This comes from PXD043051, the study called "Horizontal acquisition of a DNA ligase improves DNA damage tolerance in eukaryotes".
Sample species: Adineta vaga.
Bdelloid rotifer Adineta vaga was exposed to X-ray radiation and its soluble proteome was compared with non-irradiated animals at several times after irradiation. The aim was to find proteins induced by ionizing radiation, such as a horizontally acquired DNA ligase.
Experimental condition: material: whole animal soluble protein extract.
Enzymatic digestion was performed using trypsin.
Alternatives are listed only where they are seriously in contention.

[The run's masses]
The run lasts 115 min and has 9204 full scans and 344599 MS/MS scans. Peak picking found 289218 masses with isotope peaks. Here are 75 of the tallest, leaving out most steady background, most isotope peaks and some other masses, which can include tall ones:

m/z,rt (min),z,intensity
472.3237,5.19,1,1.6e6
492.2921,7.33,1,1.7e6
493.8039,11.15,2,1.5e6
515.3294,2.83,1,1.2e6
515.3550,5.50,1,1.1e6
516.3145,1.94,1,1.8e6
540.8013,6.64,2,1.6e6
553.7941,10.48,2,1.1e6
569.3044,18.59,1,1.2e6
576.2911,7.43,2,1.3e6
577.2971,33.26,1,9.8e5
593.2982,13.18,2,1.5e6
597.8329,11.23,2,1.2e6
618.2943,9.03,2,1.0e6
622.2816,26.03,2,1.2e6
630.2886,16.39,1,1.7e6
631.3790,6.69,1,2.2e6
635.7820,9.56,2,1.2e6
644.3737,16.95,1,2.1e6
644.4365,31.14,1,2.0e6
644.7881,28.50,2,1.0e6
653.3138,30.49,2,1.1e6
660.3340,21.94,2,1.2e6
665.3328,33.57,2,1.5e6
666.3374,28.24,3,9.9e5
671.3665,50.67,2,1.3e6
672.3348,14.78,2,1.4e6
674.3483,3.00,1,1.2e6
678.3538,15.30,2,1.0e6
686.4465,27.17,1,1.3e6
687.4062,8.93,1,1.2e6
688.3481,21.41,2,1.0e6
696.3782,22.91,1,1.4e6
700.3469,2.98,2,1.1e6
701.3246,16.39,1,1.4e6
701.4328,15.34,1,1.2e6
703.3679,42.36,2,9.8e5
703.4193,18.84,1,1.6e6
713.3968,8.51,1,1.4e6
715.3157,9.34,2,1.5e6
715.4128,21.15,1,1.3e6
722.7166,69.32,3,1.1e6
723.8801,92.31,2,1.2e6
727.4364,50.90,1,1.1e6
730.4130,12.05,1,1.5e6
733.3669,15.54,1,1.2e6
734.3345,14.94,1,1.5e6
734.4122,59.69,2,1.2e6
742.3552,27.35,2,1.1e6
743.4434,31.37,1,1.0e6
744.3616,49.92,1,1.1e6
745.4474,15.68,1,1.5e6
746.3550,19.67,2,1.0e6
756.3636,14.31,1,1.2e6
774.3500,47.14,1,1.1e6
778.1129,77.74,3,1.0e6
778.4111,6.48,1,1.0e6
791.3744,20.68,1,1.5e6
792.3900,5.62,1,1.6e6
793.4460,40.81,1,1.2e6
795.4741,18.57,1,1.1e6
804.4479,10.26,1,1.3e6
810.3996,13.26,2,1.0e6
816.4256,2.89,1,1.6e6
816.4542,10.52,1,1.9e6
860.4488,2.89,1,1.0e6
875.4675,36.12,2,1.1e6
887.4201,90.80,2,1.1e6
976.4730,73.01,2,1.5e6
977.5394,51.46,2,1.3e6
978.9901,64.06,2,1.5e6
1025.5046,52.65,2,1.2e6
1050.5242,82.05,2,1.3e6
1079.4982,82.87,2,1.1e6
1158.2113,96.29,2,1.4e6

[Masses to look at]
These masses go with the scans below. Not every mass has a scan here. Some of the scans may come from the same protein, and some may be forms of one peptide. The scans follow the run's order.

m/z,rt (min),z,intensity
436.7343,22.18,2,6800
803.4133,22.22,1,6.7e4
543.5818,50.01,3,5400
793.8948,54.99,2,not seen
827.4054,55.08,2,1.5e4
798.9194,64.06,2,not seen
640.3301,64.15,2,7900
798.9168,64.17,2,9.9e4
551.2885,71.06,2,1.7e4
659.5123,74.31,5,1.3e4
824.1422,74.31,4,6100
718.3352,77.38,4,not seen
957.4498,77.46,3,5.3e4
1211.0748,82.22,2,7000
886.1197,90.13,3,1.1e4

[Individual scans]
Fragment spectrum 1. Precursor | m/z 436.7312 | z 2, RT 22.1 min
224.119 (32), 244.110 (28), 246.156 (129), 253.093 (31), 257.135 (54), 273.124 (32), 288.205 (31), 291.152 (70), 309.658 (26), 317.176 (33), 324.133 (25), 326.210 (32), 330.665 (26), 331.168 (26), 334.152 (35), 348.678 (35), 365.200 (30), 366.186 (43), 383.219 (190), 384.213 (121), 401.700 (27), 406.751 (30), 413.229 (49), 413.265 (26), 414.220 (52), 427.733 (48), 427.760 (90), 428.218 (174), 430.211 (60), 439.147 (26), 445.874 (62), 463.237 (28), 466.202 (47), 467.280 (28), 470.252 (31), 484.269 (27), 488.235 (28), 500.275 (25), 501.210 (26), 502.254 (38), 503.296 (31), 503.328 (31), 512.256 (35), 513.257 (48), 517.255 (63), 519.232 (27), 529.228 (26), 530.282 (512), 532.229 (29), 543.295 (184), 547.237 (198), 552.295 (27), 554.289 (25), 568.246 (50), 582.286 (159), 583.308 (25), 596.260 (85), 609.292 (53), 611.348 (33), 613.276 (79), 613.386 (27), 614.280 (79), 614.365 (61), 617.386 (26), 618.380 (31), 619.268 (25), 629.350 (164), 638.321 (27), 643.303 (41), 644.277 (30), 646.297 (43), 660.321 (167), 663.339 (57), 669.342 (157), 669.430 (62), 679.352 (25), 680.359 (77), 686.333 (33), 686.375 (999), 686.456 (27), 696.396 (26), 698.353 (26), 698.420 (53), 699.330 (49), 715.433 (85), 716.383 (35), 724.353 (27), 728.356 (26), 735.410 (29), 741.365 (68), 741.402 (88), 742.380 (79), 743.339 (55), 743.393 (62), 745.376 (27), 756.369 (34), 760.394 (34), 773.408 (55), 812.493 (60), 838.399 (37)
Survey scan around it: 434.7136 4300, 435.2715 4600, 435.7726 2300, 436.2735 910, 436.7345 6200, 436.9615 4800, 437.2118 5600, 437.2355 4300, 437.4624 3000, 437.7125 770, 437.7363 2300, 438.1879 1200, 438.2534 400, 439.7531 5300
Interpretation: WGVFHAR, 0.99
Interpreted peaks: 686.38 is y6, 530.28 is y4, 383.22 is y3, 428.22 is prec-NH3²⁺, 629.35 is y5, 669.34 is y6-NH3, 246.16 is y2, 257.14 is y4-NH3²⁺, 609.29 is b5-H2O, 513.26 is y4-NH3, 427.73 is prec-H2O²⁺, 366.19 is y3-NH3, 244.11 is b2, 698.35 is b6

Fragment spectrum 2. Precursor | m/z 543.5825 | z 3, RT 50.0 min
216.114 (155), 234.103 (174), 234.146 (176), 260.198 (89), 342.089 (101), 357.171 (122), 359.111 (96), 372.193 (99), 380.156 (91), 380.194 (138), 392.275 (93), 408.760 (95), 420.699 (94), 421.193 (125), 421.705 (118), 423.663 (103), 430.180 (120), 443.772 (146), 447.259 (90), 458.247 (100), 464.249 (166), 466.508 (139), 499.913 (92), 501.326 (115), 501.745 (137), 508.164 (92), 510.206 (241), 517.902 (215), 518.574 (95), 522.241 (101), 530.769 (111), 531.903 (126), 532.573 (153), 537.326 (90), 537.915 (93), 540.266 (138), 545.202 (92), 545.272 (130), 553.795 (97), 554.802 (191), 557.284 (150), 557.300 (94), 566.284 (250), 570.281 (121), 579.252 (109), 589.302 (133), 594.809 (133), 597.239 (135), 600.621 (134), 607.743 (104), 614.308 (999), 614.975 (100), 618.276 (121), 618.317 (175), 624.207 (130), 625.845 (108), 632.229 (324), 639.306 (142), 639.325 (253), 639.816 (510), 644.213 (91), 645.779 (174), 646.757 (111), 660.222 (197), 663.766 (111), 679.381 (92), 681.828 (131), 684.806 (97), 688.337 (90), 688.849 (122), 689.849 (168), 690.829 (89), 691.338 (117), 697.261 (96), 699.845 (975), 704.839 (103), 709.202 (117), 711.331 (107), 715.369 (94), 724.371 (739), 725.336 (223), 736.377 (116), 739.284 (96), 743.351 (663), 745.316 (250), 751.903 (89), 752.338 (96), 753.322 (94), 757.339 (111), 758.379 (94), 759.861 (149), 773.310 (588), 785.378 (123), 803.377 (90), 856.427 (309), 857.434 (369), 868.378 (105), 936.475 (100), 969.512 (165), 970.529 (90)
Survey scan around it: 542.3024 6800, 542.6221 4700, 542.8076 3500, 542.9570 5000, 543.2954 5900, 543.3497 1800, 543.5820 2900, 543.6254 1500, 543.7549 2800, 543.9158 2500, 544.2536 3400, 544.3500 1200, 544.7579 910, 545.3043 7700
Interpretation: DDYEHLIEGWHSK, 0.99
Interpreted peaks: 614.31 is y5, 699.85 is y11²⁺, 743.35 is y6, 773.31 is b6, 632.23 is a5, 856.43 is y7, 745.32 is a6, 725.34 is y6-H2O, 660.22 is b5, 234.15 is y2, 618.32 is y10²⁺, 969.51 is y8, 557.28 is y4, 380.19 is internal-EHL, 540.27 is y4-NH3, 545.27 is y9-NH3²⁺, 691.34 is y11-NH3²⁺, 868.38 is b7-H2O, 553.80 is y9²⁺, 537.92 is prec-NH3³⁺, 545.20 is internal-DYEH, 690.83 is y11-H2O²⁺

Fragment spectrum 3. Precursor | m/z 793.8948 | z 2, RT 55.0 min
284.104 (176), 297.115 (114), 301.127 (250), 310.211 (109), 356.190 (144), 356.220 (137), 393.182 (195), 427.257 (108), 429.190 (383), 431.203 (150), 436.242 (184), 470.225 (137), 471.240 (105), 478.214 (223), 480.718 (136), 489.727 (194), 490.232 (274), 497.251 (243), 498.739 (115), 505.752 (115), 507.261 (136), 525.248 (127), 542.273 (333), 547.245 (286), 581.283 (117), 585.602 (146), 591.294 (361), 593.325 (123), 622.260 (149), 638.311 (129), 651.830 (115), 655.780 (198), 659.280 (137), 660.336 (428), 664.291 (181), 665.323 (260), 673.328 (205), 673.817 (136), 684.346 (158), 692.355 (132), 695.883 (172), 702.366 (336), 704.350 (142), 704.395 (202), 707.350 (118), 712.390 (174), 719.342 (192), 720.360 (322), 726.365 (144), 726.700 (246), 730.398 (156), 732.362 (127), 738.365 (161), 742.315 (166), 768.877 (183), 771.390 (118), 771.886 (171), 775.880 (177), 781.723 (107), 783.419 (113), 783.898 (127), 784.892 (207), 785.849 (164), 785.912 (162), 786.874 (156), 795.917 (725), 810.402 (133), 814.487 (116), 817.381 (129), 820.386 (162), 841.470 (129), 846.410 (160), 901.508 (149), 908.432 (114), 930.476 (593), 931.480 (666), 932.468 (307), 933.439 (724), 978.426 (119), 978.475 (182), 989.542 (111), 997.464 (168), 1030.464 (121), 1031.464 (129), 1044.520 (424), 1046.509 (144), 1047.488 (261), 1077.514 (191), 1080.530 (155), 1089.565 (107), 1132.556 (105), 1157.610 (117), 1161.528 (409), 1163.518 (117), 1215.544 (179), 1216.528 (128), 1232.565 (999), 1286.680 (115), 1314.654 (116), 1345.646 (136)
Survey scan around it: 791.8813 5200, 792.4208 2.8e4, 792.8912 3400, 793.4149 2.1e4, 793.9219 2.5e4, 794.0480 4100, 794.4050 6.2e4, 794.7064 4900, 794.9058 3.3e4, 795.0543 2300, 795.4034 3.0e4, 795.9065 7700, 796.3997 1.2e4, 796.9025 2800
Interpretation: no peptide assigned
Several fragments fit a peptide of similar m/z: WNQINPELIEDKS [z=2] - 429.19 is b3, 478.21 is y4, 542.27 is b4, 591.29 is y5, 930.48 is y8, 1044.52 is y9, 1157.61 is y10

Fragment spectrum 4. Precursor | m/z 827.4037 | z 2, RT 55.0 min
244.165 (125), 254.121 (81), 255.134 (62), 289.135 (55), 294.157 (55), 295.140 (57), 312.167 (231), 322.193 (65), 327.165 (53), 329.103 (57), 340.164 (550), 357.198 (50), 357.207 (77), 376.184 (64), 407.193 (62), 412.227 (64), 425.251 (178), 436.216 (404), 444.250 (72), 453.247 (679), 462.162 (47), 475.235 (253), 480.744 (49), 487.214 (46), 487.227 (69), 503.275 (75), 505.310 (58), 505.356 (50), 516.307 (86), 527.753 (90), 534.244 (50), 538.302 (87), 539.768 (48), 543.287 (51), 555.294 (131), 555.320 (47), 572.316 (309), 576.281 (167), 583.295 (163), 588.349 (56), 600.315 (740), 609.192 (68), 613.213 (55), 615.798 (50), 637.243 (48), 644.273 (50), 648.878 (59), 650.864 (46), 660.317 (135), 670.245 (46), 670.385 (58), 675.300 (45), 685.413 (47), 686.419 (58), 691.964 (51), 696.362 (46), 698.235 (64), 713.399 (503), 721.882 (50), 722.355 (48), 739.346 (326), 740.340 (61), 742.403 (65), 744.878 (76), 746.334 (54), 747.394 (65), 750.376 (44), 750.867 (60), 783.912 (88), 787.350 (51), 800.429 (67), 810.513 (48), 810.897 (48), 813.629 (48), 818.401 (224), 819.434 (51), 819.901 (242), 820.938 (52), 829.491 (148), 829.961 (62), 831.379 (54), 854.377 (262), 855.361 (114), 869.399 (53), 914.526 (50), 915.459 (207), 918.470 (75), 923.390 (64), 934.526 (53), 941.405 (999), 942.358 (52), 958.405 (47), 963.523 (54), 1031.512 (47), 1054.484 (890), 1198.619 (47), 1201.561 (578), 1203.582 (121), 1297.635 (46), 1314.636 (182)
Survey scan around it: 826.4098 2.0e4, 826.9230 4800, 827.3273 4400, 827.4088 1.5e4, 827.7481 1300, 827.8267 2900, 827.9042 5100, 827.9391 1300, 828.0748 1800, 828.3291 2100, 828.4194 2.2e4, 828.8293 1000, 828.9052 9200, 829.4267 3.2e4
Interpretation: PGGQLFISDYTC(cam)APK, 0.99
Interpreted peaks: 941.41 is y8, 1054.48 is y9, 600.32 is b6, 453.25 is b5, 1201.56 is y10, 340.16 is b4, 713.40 is b7, 436.22 is b5-NH3, 739.35 is y6, 572.32 is a6, 854.38 is y7, 475.24 is y4, 312.17 is a4, 818.40 is prec-H2O²⁺, 915.46 is b9, 1314.64 is y11, 425.25 is a5, 576.28 is y5, 583.30 is b6-NH3, 244.17 is y2, 527.75 is y9²⁺, 800.43 is b8, 923.39 is y8-H2O, 696.36 is b7-NH3, 1297.64 is y11-NH3, 750.38 is y13²⁺

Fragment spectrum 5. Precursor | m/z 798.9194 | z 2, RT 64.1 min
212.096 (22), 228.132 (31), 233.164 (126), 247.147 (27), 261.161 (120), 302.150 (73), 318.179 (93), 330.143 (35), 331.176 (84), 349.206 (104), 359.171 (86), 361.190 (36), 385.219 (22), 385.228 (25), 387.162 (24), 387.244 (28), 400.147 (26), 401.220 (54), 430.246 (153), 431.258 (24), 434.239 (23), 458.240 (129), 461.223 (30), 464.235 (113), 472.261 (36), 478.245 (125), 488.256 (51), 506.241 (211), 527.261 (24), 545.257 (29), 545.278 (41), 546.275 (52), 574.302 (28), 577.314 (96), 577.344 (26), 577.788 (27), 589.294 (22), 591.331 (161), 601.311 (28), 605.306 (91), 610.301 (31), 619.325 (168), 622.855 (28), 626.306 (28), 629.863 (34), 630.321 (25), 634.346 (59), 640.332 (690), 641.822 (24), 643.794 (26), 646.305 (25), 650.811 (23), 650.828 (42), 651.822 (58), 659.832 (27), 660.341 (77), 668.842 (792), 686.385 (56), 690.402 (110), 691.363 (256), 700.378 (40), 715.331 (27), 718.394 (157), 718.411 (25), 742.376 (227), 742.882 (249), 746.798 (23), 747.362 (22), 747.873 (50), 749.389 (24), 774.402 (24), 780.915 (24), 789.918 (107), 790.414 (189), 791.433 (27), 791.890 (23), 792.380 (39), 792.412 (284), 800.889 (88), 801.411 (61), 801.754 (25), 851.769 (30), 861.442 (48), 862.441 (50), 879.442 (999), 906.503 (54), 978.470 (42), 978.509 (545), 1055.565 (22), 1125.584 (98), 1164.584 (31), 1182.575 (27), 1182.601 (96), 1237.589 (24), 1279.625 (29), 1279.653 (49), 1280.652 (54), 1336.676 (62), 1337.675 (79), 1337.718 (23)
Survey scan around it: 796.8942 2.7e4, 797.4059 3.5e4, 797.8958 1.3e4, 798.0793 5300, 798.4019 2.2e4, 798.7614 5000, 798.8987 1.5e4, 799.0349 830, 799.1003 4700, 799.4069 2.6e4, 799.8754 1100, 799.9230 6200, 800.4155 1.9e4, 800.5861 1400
Interpretation: IFGPGFVSTGGLDTTK, 0.99
Interpreted peaks: 879.44 is y9, 668.84 is y14²⁺, 640.33 is y13²⁺, 978.51 is y10, 792.41 is y8, 691.36 is y7, 742.88 is y15²⁺ iso1, 742.38 is y15²⁺, 790.41 is prec-H2O²⁺ iso1, 619.33 is b6, 591.33 is a6, 718.39 is b7, 233.16 is a2, 261.16 is b2, 464.24 is y4, 690.40 is a7, 789.92 is prec-H2O²⁺, 349.21 is y3, 1125.58 is y11, 577.31 is y5, 1182.60 is y12, 318.18 is b3, 359.17 is internal-FGPG, 1337.68 is y14 iso1, 302.15 is internal-FGP, 1336.68 is y14, 634.35 is y6, 1280.65 is y13 iso1, 401.22 is internal-PGFV, 1279.65 is y13, 700.38 is b7-H2O, 472.26 is b5, 228.13 is internal-GGL, 1164.58 is y12-H2O, 601.31 is b6-H2O, 659.83 is y14-H2O²⁺, 774.40 is y8-H2O, 589.29 is internal-PGFVST

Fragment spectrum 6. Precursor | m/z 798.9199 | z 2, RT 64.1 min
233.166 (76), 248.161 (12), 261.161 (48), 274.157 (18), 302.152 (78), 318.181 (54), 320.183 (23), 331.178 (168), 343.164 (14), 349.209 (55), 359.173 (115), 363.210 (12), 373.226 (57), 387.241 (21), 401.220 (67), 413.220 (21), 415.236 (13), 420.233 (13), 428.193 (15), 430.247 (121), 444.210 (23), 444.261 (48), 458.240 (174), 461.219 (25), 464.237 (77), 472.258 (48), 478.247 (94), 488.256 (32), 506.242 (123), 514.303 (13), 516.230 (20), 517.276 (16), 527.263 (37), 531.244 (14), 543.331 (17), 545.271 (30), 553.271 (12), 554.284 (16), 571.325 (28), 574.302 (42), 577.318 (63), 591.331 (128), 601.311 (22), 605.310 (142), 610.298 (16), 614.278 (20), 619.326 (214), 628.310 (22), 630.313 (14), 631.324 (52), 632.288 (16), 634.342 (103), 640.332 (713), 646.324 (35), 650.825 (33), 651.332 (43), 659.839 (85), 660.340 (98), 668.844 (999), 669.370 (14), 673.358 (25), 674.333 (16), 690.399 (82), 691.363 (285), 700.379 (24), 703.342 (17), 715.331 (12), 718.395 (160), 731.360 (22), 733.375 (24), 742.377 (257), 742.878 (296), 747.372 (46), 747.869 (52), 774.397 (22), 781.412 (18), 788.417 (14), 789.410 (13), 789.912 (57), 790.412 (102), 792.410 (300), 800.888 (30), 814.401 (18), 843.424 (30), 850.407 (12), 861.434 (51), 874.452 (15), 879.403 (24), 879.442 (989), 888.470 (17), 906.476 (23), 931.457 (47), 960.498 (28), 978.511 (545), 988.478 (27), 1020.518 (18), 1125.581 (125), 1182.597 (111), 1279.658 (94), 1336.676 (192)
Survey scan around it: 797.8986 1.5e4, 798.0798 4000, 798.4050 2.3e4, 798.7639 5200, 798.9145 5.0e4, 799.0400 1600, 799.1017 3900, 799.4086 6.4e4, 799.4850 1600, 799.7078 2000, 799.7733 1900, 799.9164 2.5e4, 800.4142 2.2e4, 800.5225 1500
Same precursor as scan 5 and at about the same time. The peaks in common include scan 5's y10, y11, y12, y13, y13²⁺, y14, y14²⁺ and y15²⁺.
Interpretation: IFGPGFVSTGGLDTTK, 0.99
Interpreted peaks: 668.84 is y14²⁺, 879.44 is y9, 640.33 is y13²⁺, 978.51 is y10, 792.41 is y8, 742.88 is y15²⁺ iso1, 691.36 is y7, 742.38 is y15²⁺, 619.33 is b6, 1336.68 is y14, 718.40 is b7, 591.33 is a6, 1125.58 is y11, 359.17 is internal-FGPG, 1182.60 is y12, 634.34 is y6, 790.41 is prec-NH3²⁺, 660.34 is y14-H2O²⁺ iso1, 1279.66 is y13, 659.84 is y14-H2O²⁺, 690.40 is a7, 302.15 is internal-FGP, 464.24 is y4, 233.17 is a2, 401.22 is internal-PGFV, 577.32 is y5, 789.91 is prec-H2O²⁺, 349.21 is y3, 318.18 is b3, 631.32 is y13-H2O²⁺, 861.43 is y9-H2O, 261.16 is b2, 444.26 is a5, 472.26 is b5, 960.50 is y10-H2O, 673.36 is y7-H2O, 700.38 is b7-H2O, 733.38 is y15-H2O²⁺, 906.48 is b9, 774.40 is y8-H2O, 601.31 is b6-H2O, 387.24 is a4, 1020.52 is b11, 888.47 is b9-H2O, 674.33 is y7-NH3, 554.28 is y11-H2O²⁺, 343.16 is internal-GGLD, 415.24 is b4, 248.16 is y2

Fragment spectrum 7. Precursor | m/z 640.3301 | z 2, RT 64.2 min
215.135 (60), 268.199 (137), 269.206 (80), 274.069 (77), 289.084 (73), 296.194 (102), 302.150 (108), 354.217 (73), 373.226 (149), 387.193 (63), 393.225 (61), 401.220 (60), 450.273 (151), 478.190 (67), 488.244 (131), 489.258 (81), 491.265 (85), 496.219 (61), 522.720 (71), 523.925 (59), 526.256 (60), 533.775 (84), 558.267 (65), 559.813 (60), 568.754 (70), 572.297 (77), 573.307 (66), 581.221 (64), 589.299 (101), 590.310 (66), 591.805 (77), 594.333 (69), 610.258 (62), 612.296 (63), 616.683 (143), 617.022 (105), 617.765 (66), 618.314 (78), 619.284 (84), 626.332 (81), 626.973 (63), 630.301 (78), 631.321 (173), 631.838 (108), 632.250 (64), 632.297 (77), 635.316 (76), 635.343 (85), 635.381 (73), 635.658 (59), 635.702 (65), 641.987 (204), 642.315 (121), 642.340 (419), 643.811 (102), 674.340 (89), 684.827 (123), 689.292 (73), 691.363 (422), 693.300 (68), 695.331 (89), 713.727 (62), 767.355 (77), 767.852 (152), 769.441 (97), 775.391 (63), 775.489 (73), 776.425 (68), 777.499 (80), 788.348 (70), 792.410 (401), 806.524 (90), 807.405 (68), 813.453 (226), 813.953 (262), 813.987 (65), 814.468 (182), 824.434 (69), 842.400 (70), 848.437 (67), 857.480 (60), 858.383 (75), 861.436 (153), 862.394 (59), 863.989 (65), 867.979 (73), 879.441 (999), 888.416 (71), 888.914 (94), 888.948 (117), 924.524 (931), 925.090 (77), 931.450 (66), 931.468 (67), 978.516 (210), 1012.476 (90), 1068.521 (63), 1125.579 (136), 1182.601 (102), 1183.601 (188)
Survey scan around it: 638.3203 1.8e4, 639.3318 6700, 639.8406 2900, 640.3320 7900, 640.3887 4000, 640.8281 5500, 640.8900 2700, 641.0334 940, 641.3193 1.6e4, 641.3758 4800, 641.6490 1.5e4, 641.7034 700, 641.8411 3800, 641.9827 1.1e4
Relative to scan 5, this peptide measures about 317.18 Da lighter. The peaks in common include scan 5's y7, y8, y9, y10, y11 and y12. Moved by the same mass: scan 5's b6 to 302.15 (b3 here), b7 to 401.22 (b4 here).
Interpretation: PGFVSTGGLDTTK, 0.99
Interpreted peaks: 879.44 is y9, 691.36 is y7, 792.41 is y8, 978.52 is y10, 631.32 is prec-H2O²⁺, 861.44 is y9-H2O, 373.23 is a4, 1125.58 is y11, 302.15 is b3, 1182.60 is y12, 589.30 is b6, 674.34 is y7-NH3, 591.81 is y12²⁺, 931.45 is b10, 775.39 is y8-NH3, 401.22 is b4

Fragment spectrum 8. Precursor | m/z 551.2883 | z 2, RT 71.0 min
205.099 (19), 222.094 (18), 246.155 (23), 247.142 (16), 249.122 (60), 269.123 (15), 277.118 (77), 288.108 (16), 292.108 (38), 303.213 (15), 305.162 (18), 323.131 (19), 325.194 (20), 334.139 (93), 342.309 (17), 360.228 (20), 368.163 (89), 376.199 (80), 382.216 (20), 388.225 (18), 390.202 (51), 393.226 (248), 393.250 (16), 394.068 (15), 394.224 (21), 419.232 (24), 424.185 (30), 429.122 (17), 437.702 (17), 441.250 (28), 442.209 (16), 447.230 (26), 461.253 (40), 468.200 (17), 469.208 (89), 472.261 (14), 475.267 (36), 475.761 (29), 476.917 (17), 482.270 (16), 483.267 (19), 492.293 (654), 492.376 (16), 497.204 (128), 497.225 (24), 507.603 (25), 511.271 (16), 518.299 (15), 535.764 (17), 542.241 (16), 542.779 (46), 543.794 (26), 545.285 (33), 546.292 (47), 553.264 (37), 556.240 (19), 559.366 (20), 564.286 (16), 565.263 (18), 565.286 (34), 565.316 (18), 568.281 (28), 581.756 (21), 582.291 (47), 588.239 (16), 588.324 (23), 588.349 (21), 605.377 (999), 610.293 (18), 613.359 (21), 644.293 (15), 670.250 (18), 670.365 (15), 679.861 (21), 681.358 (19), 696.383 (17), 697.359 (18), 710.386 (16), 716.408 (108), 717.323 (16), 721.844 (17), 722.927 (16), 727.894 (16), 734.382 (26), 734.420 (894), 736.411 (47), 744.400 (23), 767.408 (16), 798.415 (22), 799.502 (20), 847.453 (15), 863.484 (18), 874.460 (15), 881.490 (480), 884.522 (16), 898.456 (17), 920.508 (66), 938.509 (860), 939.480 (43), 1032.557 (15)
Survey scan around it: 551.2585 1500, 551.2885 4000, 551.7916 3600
Interpretation: YGFELVFAR, 0.99
Interpreted peaks: 605.38 is y5, 734.42 is y6, 938.51 is y8, 492.29 is y4, 881.49 is y7, 393.23 is y3, 497.20 is b4, 716.41 is y6-H2O, 334.14 is internal-GFE, 368.16 is b3, 469.21 is a4, 376.20 is y3-NH3, 277.12 is internal-FE, 920.51 is y8-H2O, 249.12 is internal-FE-CO, 390.20 is internal-FEL, 582.29 is a5, 542.78 is prec-NH3²⁺, 461.25 is y8-NH3²⁺, 475.27 is y4-NH3, 441.25 is y7²⁺, 246.16 is y2, 588.35 is y5-NH3, 360.23 is internal-LVF, 205.10 is internal-GF, 610.29 is b5, 863.48 is y7-H2O

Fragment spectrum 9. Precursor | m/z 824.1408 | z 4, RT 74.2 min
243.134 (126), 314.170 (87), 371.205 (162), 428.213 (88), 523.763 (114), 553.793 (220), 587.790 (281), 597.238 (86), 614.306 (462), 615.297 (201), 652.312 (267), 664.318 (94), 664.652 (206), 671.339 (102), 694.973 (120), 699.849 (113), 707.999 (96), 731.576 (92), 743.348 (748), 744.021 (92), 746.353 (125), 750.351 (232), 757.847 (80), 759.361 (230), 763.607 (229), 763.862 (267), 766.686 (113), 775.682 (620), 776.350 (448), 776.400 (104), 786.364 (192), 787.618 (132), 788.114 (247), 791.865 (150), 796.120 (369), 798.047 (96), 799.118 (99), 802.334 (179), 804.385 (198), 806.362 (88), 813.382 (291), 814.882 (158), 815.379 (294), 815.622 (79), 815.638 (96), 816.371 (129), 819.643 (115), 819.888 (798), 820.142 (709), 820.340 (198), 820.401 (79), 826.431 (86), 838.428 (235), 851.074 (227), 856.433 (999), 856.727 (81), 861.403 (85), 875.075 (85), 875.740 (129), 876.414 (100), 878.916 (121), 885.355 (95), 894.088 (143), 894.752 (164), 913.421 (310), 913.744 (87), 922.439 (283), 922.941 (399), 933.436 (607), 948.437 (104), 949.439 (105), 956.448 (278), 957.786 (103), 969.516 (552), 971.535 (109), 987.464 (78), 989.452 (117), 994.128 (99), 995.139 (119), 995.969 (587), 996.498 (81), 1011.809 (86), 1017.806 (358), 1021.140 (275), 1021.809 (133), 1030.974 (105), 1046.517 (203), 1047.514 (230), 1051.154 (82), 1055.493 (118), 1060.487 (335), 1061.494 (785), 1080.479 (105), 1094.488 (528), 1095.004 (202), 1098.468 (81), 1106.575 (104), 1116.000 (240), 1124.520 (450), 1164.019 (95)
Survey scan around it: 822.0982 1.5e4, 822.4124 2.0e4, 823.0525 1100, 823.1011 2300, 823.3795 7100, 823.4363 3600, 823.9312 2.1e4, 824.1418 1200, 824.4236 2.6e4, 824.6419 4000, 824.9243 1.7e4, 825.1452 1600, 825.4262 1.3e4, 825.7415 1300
Against scan 2, the neutral mass is about 1664.81 Da heavier. The peaks in common include that scan's y5, y6, y7, y8, y9²⁺ and y11²⁺.
Interpretation: IEANRDDFVKEFSNDDYEHLIEGWHSK, 0.90
Interpreted peaks: 856.43 is y7, 819.89 is prec-NH3⁴⁺, 743.35 is y6, 820.14 is prec-NH3⁴⁺ iso1, 775.68 is b19³⁺, 969.52 is y8, 1094.49 is b18²⁺, 614.31 is y5, 1017.81 is y25³⁺, 1060.49 is b9, 815.38 is y13²⁺ iso1, 813.38 is b20³⁺, 763.86 is y25⁴⁺ iso1, 838.43 is y7-H2O, 763.61 is y25⁴⁺, 851.07 is b21³⁺, 553.79 is y9²⁺, 371.21 is y3, 814.88 is y13²⁺, 894.09 is b22³⁺, 243.13 is b2, 819.64 is prec-H2O⁴⁺, 699.85 is y11²⁺, 948.44 is b16²⁺, 1106.58 is y9, 994.13 is y24³⁺, 428.21 is b4, 806.36 is y13-NH3²⁺, 314.17 is b3

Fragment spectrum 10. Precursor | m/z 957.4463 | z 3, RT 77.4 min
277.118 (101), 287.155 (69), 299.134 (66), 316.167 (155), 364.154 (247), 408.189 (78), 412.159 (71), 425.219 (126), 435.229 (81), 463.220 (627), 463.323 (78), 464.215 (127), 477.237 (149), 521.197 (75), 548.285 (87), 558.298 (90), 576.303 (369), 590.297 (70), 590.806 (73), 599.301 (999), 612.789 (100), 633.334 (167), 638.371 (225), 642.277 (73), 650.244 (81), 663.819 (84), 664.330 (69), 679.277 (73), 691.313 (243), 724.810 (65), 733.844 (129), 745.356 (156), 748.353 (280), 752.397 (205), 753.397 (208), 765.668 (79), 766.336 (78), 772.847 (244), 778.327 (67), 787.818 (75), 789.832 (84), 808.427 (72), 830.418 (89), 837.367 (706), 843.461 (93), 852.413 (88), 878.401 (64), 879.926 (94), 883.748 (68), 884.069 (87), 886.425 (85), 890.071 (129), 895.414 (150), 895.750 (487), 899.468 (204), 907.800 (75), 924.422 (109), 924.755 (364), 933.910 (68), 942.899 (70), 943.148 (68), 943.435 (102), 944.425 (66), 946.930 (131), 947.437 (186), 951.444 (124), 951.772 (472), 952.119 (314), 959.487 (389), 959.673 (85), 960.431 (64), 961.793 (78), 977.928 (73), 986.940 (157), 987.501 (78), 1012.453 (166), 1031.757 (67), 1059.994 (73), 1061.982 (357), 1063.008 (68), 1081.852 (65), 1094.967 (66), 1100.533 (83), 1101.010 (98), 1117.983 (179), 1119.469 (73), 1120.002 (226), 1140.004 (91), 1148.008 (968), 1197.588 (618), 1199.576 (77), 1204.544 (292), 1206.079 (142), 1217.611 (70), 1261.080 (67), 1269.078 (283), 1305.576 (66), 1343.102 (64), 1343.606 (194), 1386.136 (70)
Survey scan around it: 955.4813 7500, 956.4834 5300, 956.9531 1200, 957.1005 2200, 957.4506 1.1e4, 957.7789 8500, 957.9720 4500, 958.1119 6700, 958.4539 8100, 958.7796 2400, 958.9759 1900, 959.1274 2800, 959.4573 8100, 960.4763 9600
Interpretation: VSFEIGDIMHHEFEPNSFDVIYSR with an M+2 precursor, 0.90
Interpreted peaks: 599.30 is y10²⁺, 463.22 is b4, 1197.59 is y10, 576.30 is b5, 748.35 is b7, 364.15 is internal-SFE, 753.40 is y6 iso1, 752.40 is y6, 899.47 is y7, 633.33 is b6, 316.17 is b3-H2O, 477.24 is internal-SFEI, 425.22 is y3, 558.30 is b5-H2O, 663.82 is y11²⁺, 1100.53 is y9, 435.23 is a4, 408.19 is y3-NH3, 590.30 is y10-H2O²⁺, 299.13 is internal-PNS

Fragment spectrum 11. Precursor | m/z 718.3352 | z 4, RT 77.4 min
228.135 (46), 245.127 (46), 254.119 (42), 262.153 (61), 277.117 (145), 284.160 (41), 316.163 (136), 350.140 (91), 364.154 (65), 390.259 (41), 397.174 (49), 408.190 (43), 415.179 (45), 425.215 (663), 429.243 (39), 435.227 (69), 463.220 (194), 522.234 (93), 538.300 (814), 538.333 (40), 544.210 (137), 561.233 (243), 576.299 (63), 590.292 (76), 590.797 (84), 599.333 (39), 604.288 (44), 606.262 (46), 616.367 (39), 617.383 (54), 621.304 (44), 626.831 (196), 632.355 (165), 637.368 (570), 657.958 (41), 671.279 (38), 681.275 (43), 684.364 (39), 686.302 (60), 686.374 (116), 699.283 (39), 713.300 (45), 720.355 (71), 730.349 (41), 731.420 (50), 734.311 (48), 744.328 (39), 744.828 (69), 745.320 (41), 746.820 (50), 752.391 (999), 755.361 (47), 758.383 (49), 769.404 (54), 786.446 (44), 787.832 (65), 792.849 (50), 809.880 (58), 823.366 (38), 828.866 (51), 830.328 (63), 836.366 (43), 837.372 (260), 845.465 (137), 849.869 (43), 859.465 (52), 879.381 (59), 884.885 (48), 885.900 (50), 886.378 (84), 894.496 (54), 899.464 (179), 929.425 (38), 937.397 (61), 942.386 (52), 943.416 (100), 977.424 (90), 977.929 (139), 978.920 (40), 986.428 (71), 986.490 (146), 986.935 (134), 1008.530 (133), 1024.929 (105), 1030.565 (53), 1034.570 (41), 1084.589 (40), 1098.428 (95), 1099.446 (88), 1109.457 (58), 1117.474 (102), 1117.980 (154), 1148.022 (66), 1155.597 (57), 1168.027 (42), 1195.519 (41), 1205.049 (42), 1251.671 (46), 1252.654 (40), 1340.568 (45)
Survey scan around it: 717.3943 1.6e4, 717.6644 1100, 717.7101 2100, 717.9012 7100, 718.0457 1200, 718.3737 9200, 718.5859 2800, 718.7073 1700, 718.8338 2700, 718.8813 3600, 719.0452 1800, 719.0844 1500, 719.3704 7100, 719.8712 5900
Interpretation: VSFEIGDIMHHEFEPN(deam)SFDVIYSR with an M+1 precursor, 0.70 / VSFEIGDIMHHEFEPNSFDVIYSR with an M+2 precursor, 0.20
Deamidation and a 13C precursor both add about 1 Da.
Interpreted peaks for the leading candidate: 752.39 is y6, 538.30 is y4, 425.22 is y3, 637.37 is y5, 463.22 is b4, 899.46 is y7, 986.49 is y8, 277.12 is internal-FE, 977.93 is b17-NH3²⁺ iso1, 316.16 is b3-H2O, 977.42 is b17-NH3²⁺, 590.80 is y10-H2O²⁺, 435.23 is a4, 576.30 is b5, 262.15 is y2, 245.13 is y2-NH3, 408.19 is y3-NH3, 836.37 is b14²⁺, 730.35 is b7-H2O

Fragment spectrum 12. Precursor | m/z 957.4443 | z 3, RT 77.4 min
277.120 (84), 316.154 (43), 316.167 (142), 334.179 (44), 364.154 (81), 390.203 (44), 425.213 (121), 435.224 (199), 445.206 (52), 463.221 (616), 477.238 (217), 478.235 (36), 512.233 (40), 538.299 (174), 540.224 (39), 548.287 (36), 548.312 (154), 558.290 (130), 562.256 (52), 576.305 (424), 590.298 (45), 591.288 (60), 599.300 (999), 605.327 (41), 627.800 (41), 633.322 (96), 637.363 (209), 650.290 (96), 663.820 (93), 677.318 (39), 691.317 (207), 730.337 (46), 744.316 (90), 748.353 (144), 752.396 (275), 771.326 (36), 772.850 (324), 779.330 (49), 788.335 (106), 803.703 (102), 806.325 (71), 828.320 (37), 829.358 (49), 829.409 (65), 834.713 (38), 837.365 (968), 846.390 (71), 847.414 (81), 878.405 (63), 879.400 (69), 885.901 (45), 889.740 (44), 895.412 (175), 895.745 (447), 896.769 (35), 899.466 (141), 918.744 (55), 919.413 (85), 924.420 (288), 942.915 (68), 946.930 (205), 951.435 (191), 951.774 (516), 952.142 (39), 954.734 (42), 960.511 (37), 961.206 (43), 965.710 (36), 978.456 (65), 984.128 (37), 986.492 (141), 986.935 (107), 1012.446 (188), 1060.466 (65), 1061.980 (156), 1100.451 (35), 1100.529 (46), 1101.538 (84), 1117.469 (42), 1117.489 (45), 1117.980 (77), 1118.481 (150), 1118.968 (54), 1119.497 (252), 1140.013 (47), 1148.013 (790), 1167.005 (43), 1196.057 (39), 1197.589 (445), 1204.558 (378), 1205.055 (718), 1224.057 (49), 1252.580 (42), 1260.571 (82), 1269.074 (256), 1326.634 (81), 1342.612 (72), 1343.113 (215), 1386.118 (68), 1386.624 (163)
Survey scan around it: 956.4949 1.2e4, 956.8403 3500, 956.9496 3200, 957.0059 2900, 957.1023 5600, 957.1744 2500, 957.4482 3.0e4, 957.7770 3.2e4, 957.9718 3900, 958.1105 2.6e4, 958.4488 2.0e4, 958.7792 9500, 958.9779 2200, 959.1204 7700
Interpretation: VSFEIGDIMHHEFEPNSFDVIYSR with an M+2 precursor, 0.99
Interpreted peaks: 599.30 is y10²⁺, 463.22 is b4, 1197.59 is y10, 576.31 is b5, 752.40 is y6, 477.24 is internal-SFEI, 637.36 is y5, 435.22 is a4, 538.30 is y4, 548.31 is a5, 748.35 is b7, 316.17 is b3-H2O, 899.47 is y7, 986.49 is y8, 558.29 is b5-H2O, 425.21 is y3, 633.32 is b6, 663.82 is y11²⁺, 1101.54 is y9 iso1, 1326.63 is y11, 445.21 is b4-H2O, 1100.53 is y9, 730.34 is b7-H2O, 590.30 is y10-H2O²⁺, 390.20 is internal-FEI, 334.18 is b3, 605.33 is a6

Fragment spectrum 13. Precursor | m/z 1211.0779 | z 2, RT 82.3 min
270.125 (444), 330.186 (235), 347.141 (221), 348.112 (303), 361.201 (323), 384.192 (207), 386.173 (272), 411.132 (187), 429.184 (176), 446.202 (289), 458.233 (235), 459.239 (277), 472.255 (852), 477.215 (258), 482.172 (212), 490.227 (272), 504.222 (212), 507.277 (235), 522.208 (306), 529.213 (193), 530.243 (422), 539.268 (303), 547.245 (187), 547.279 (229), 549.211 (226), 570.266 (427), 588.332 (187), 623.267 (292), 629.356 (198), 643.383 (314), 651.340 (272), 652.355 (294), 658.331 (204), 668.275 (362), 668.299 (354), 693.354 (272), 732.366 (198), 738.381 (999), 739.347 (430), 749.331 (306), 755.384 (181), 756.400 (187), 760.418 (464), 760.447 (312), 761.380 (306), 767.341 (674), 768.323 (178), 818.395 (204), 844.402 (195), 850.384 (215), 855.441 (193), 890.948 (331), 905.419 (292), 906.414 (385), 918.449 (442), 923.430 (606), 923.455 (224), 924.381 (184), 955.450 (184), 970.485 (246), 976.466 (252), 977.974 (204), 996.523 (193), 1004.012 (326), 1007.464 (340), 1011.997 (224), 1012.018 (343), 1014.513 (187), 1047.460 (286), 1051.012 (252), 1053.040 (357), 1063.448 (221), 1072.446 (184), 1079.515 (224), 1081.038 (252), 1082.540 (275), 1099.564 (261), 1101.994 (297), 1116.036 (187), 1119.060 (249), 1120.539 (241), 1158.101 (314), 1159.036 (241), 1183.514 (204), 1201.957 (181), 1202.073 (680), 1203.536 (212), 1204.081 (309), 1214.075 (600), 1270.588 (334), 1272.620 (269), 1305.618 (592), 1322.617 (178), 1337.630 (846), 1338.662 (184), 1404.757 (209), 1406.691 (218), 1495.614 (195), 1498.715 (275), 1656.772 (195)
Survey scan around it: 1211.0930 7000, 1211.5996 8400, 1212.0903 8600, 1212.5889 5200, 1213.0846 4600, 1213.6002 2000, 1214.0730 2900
Interpretation: TYGC(cam)SVVGVDLSTNMVSIAYER, 0.90
Interpreted peaks: 738.38 is y6, 1202.07 is prec-H2O²⁺, 767.34 is b7, 923.43 is b9, 918.45 is y17-NH3²⁺, 739.35 is a7, 668.28 is b6, 1270.59 is y11, 749.33 is b7-H2O, 905.42 is b9-H2O, 1082.54 is y9, 1498.72 is y13, 651.34 is y5, 970.49 is y18²⁺, 347.14 is internal-C(cam)SV, 482.17 is b4

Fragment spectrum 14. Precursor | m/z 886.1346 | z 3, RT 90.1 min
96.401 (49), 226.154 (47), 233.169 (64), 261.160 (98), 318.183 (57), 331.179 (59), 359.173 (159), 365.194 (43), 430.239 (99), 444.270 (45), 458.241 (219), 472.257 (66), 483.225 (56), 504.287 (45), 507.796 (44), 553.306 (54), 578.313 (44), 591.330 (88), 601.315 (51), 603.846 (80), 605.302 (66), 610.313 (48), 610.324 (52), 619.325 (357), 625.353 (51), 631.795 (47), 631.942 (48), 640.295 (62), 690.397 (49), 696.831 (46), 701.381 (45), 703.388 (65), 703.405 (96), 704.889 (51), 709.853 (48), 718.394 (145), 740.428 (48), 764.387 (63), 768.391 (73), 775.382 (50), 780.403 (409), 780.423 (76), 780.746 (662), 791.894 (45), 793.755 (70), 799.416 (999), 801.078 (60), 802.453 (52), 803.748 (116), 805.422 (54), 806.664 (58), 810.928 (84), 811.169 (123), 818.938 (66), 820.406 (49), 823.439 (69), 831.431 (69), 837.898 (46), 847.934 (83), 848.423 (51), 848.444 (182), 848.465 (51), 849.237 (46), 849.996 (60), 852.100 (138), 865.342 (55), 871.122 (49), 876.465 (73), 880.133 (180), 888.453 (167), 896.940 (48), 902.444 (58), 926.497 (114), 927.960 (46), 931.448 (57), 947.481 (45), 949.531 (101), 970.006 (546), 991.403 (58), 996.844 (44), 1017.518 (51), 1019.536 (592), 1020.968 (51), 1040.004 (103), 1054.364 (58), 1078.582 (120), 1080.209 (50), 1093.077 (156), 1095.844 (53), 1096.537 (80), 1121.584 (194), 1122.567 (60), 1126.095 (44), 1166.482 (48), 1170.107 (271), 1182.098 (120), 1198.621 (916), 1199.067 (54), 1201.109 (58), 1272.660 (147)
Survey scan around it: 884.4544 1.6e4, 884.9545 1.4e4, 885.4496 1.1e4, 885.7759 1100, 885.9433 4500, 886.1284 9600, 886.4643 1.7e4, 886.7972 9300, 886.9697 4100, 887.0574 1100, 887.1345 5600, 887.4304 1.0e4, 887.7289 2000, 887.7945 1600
Interpretation: no reliable match

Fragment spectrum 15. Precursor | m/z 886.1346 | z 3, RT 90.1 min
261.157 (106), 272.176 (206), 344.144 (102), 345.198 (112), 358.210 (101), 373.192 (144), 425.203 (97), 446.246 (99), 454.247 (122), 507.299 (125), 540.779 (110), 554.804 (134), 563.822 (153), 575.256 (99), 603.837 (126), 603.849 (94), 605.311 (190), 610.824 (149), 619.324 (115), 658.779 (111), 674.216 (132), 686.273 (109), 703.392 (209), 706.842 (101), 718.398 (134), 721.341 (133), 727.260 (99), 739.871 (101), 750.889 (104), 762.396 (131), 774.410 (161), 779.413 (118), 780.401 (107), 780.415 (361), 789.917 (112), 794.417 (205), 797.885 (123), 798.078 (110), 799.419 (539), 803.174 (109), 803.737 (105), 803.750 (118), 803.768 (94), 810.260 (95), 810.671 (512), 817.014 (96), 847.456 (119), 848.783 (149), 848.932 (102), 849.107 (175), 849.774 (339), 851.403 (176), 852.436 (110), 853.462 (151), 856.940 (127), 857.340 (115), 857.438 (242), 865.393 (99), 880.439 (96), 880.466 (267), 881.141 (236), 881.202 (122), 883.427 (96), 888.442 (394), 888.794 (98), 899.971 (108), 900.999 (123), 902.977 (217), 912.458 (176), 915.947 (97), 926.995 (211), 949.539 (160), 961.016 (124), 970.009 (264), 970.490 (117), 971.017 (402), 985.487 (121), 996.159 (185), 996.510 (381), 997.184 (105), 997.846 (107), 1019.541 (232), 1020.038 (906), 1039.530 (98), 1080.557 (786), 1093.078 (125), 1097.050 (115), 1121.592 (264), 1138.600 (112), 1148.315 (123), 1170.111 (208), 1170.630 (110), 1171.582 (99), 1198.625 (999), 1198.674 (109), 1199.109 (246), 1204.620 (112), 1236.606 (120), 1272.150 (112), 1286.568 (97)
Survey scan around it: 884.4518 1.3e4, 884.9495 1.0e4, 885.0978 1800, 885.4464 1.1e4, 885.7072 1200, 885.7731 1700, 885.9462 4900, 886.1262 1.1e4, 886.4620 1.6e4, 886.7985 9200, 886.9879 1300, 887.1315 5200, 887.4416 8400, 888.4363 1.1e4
Interpretation: no peptide assigned

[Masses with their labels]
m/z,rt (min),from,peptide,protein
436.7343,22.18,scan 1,WGVFHAR,a variant or close relative of phosphoethanolamine N-methyltransferase (A0A814AAV6)
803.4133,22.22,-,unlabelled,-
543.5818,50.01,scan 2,DDYEHLIEGWHSK,phosphoethanolamine N-methyltransferase (A0A814AAV6)
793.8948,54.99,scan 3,unlabelled,-
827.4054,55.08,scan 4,PGGQLFISDYTC(cam)APK,phosphoethanolamine N-methyltransferase (A0A814AAV6)
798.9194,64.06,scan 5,IFGPGFVSTGGLDTTK,phosphoethanolamine N-methyltransferase (A0A814AAV6)
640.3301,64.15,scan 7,PGFVSTGGLDTTK,phosphoethanolamine N-methyltransferase (A0A814AAV6)
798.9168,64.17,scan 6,IFGPGFVSTGGLDTTK,phosphoethanolamine N-methyltransferase (A0A814AAV6)
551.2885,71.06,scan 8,YGFELVFAR,a variant or close relative of phosphoethanolamine N-methyltransferase (A0A814AAV6)
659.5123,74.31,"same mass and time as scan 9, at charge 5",IEANRDDFVKEFSNDDYEHLIEGWHSK,phosphoethanolamine N-methyltransferase (A0A814AAV6)
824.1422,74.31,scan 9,IEANRDDFVKEFSNDDYEHLIEGWHSK,phosphoethanolamine N-methyltransferase (A0A814AAV6)
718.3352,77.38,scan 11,VSFEIGDIMHHEFEPN(deam)SFDVIYSR with an M+1 precursor (uncertain),phosphoethanolamine N-methyltransferase (A0A814AAV6)
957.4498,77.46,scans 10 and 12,VSFEIGDIMHHEFEPNSFDVIYSR with an M+2 precursor,phosphoethanolamine N-methyltransferase (A0A814AAV6)
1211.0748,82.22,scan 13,TYGC(cam)SVVGVDLSTNMVSIAYER,phosphoethanolamine N-methyltransferase (A0A814AAV6)
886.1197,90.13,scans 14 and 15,unlabelled,-

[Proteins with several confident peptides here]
- Scans 1, 2, 4, 5, 6, 7, 8, 9, 10, 11, 12 and 13: 9 peptides of phosphoethanolamine N-methyltransferase (BJG266_LOCUS723, A0A814AAV6, Adineta steineri) or of its close relatives.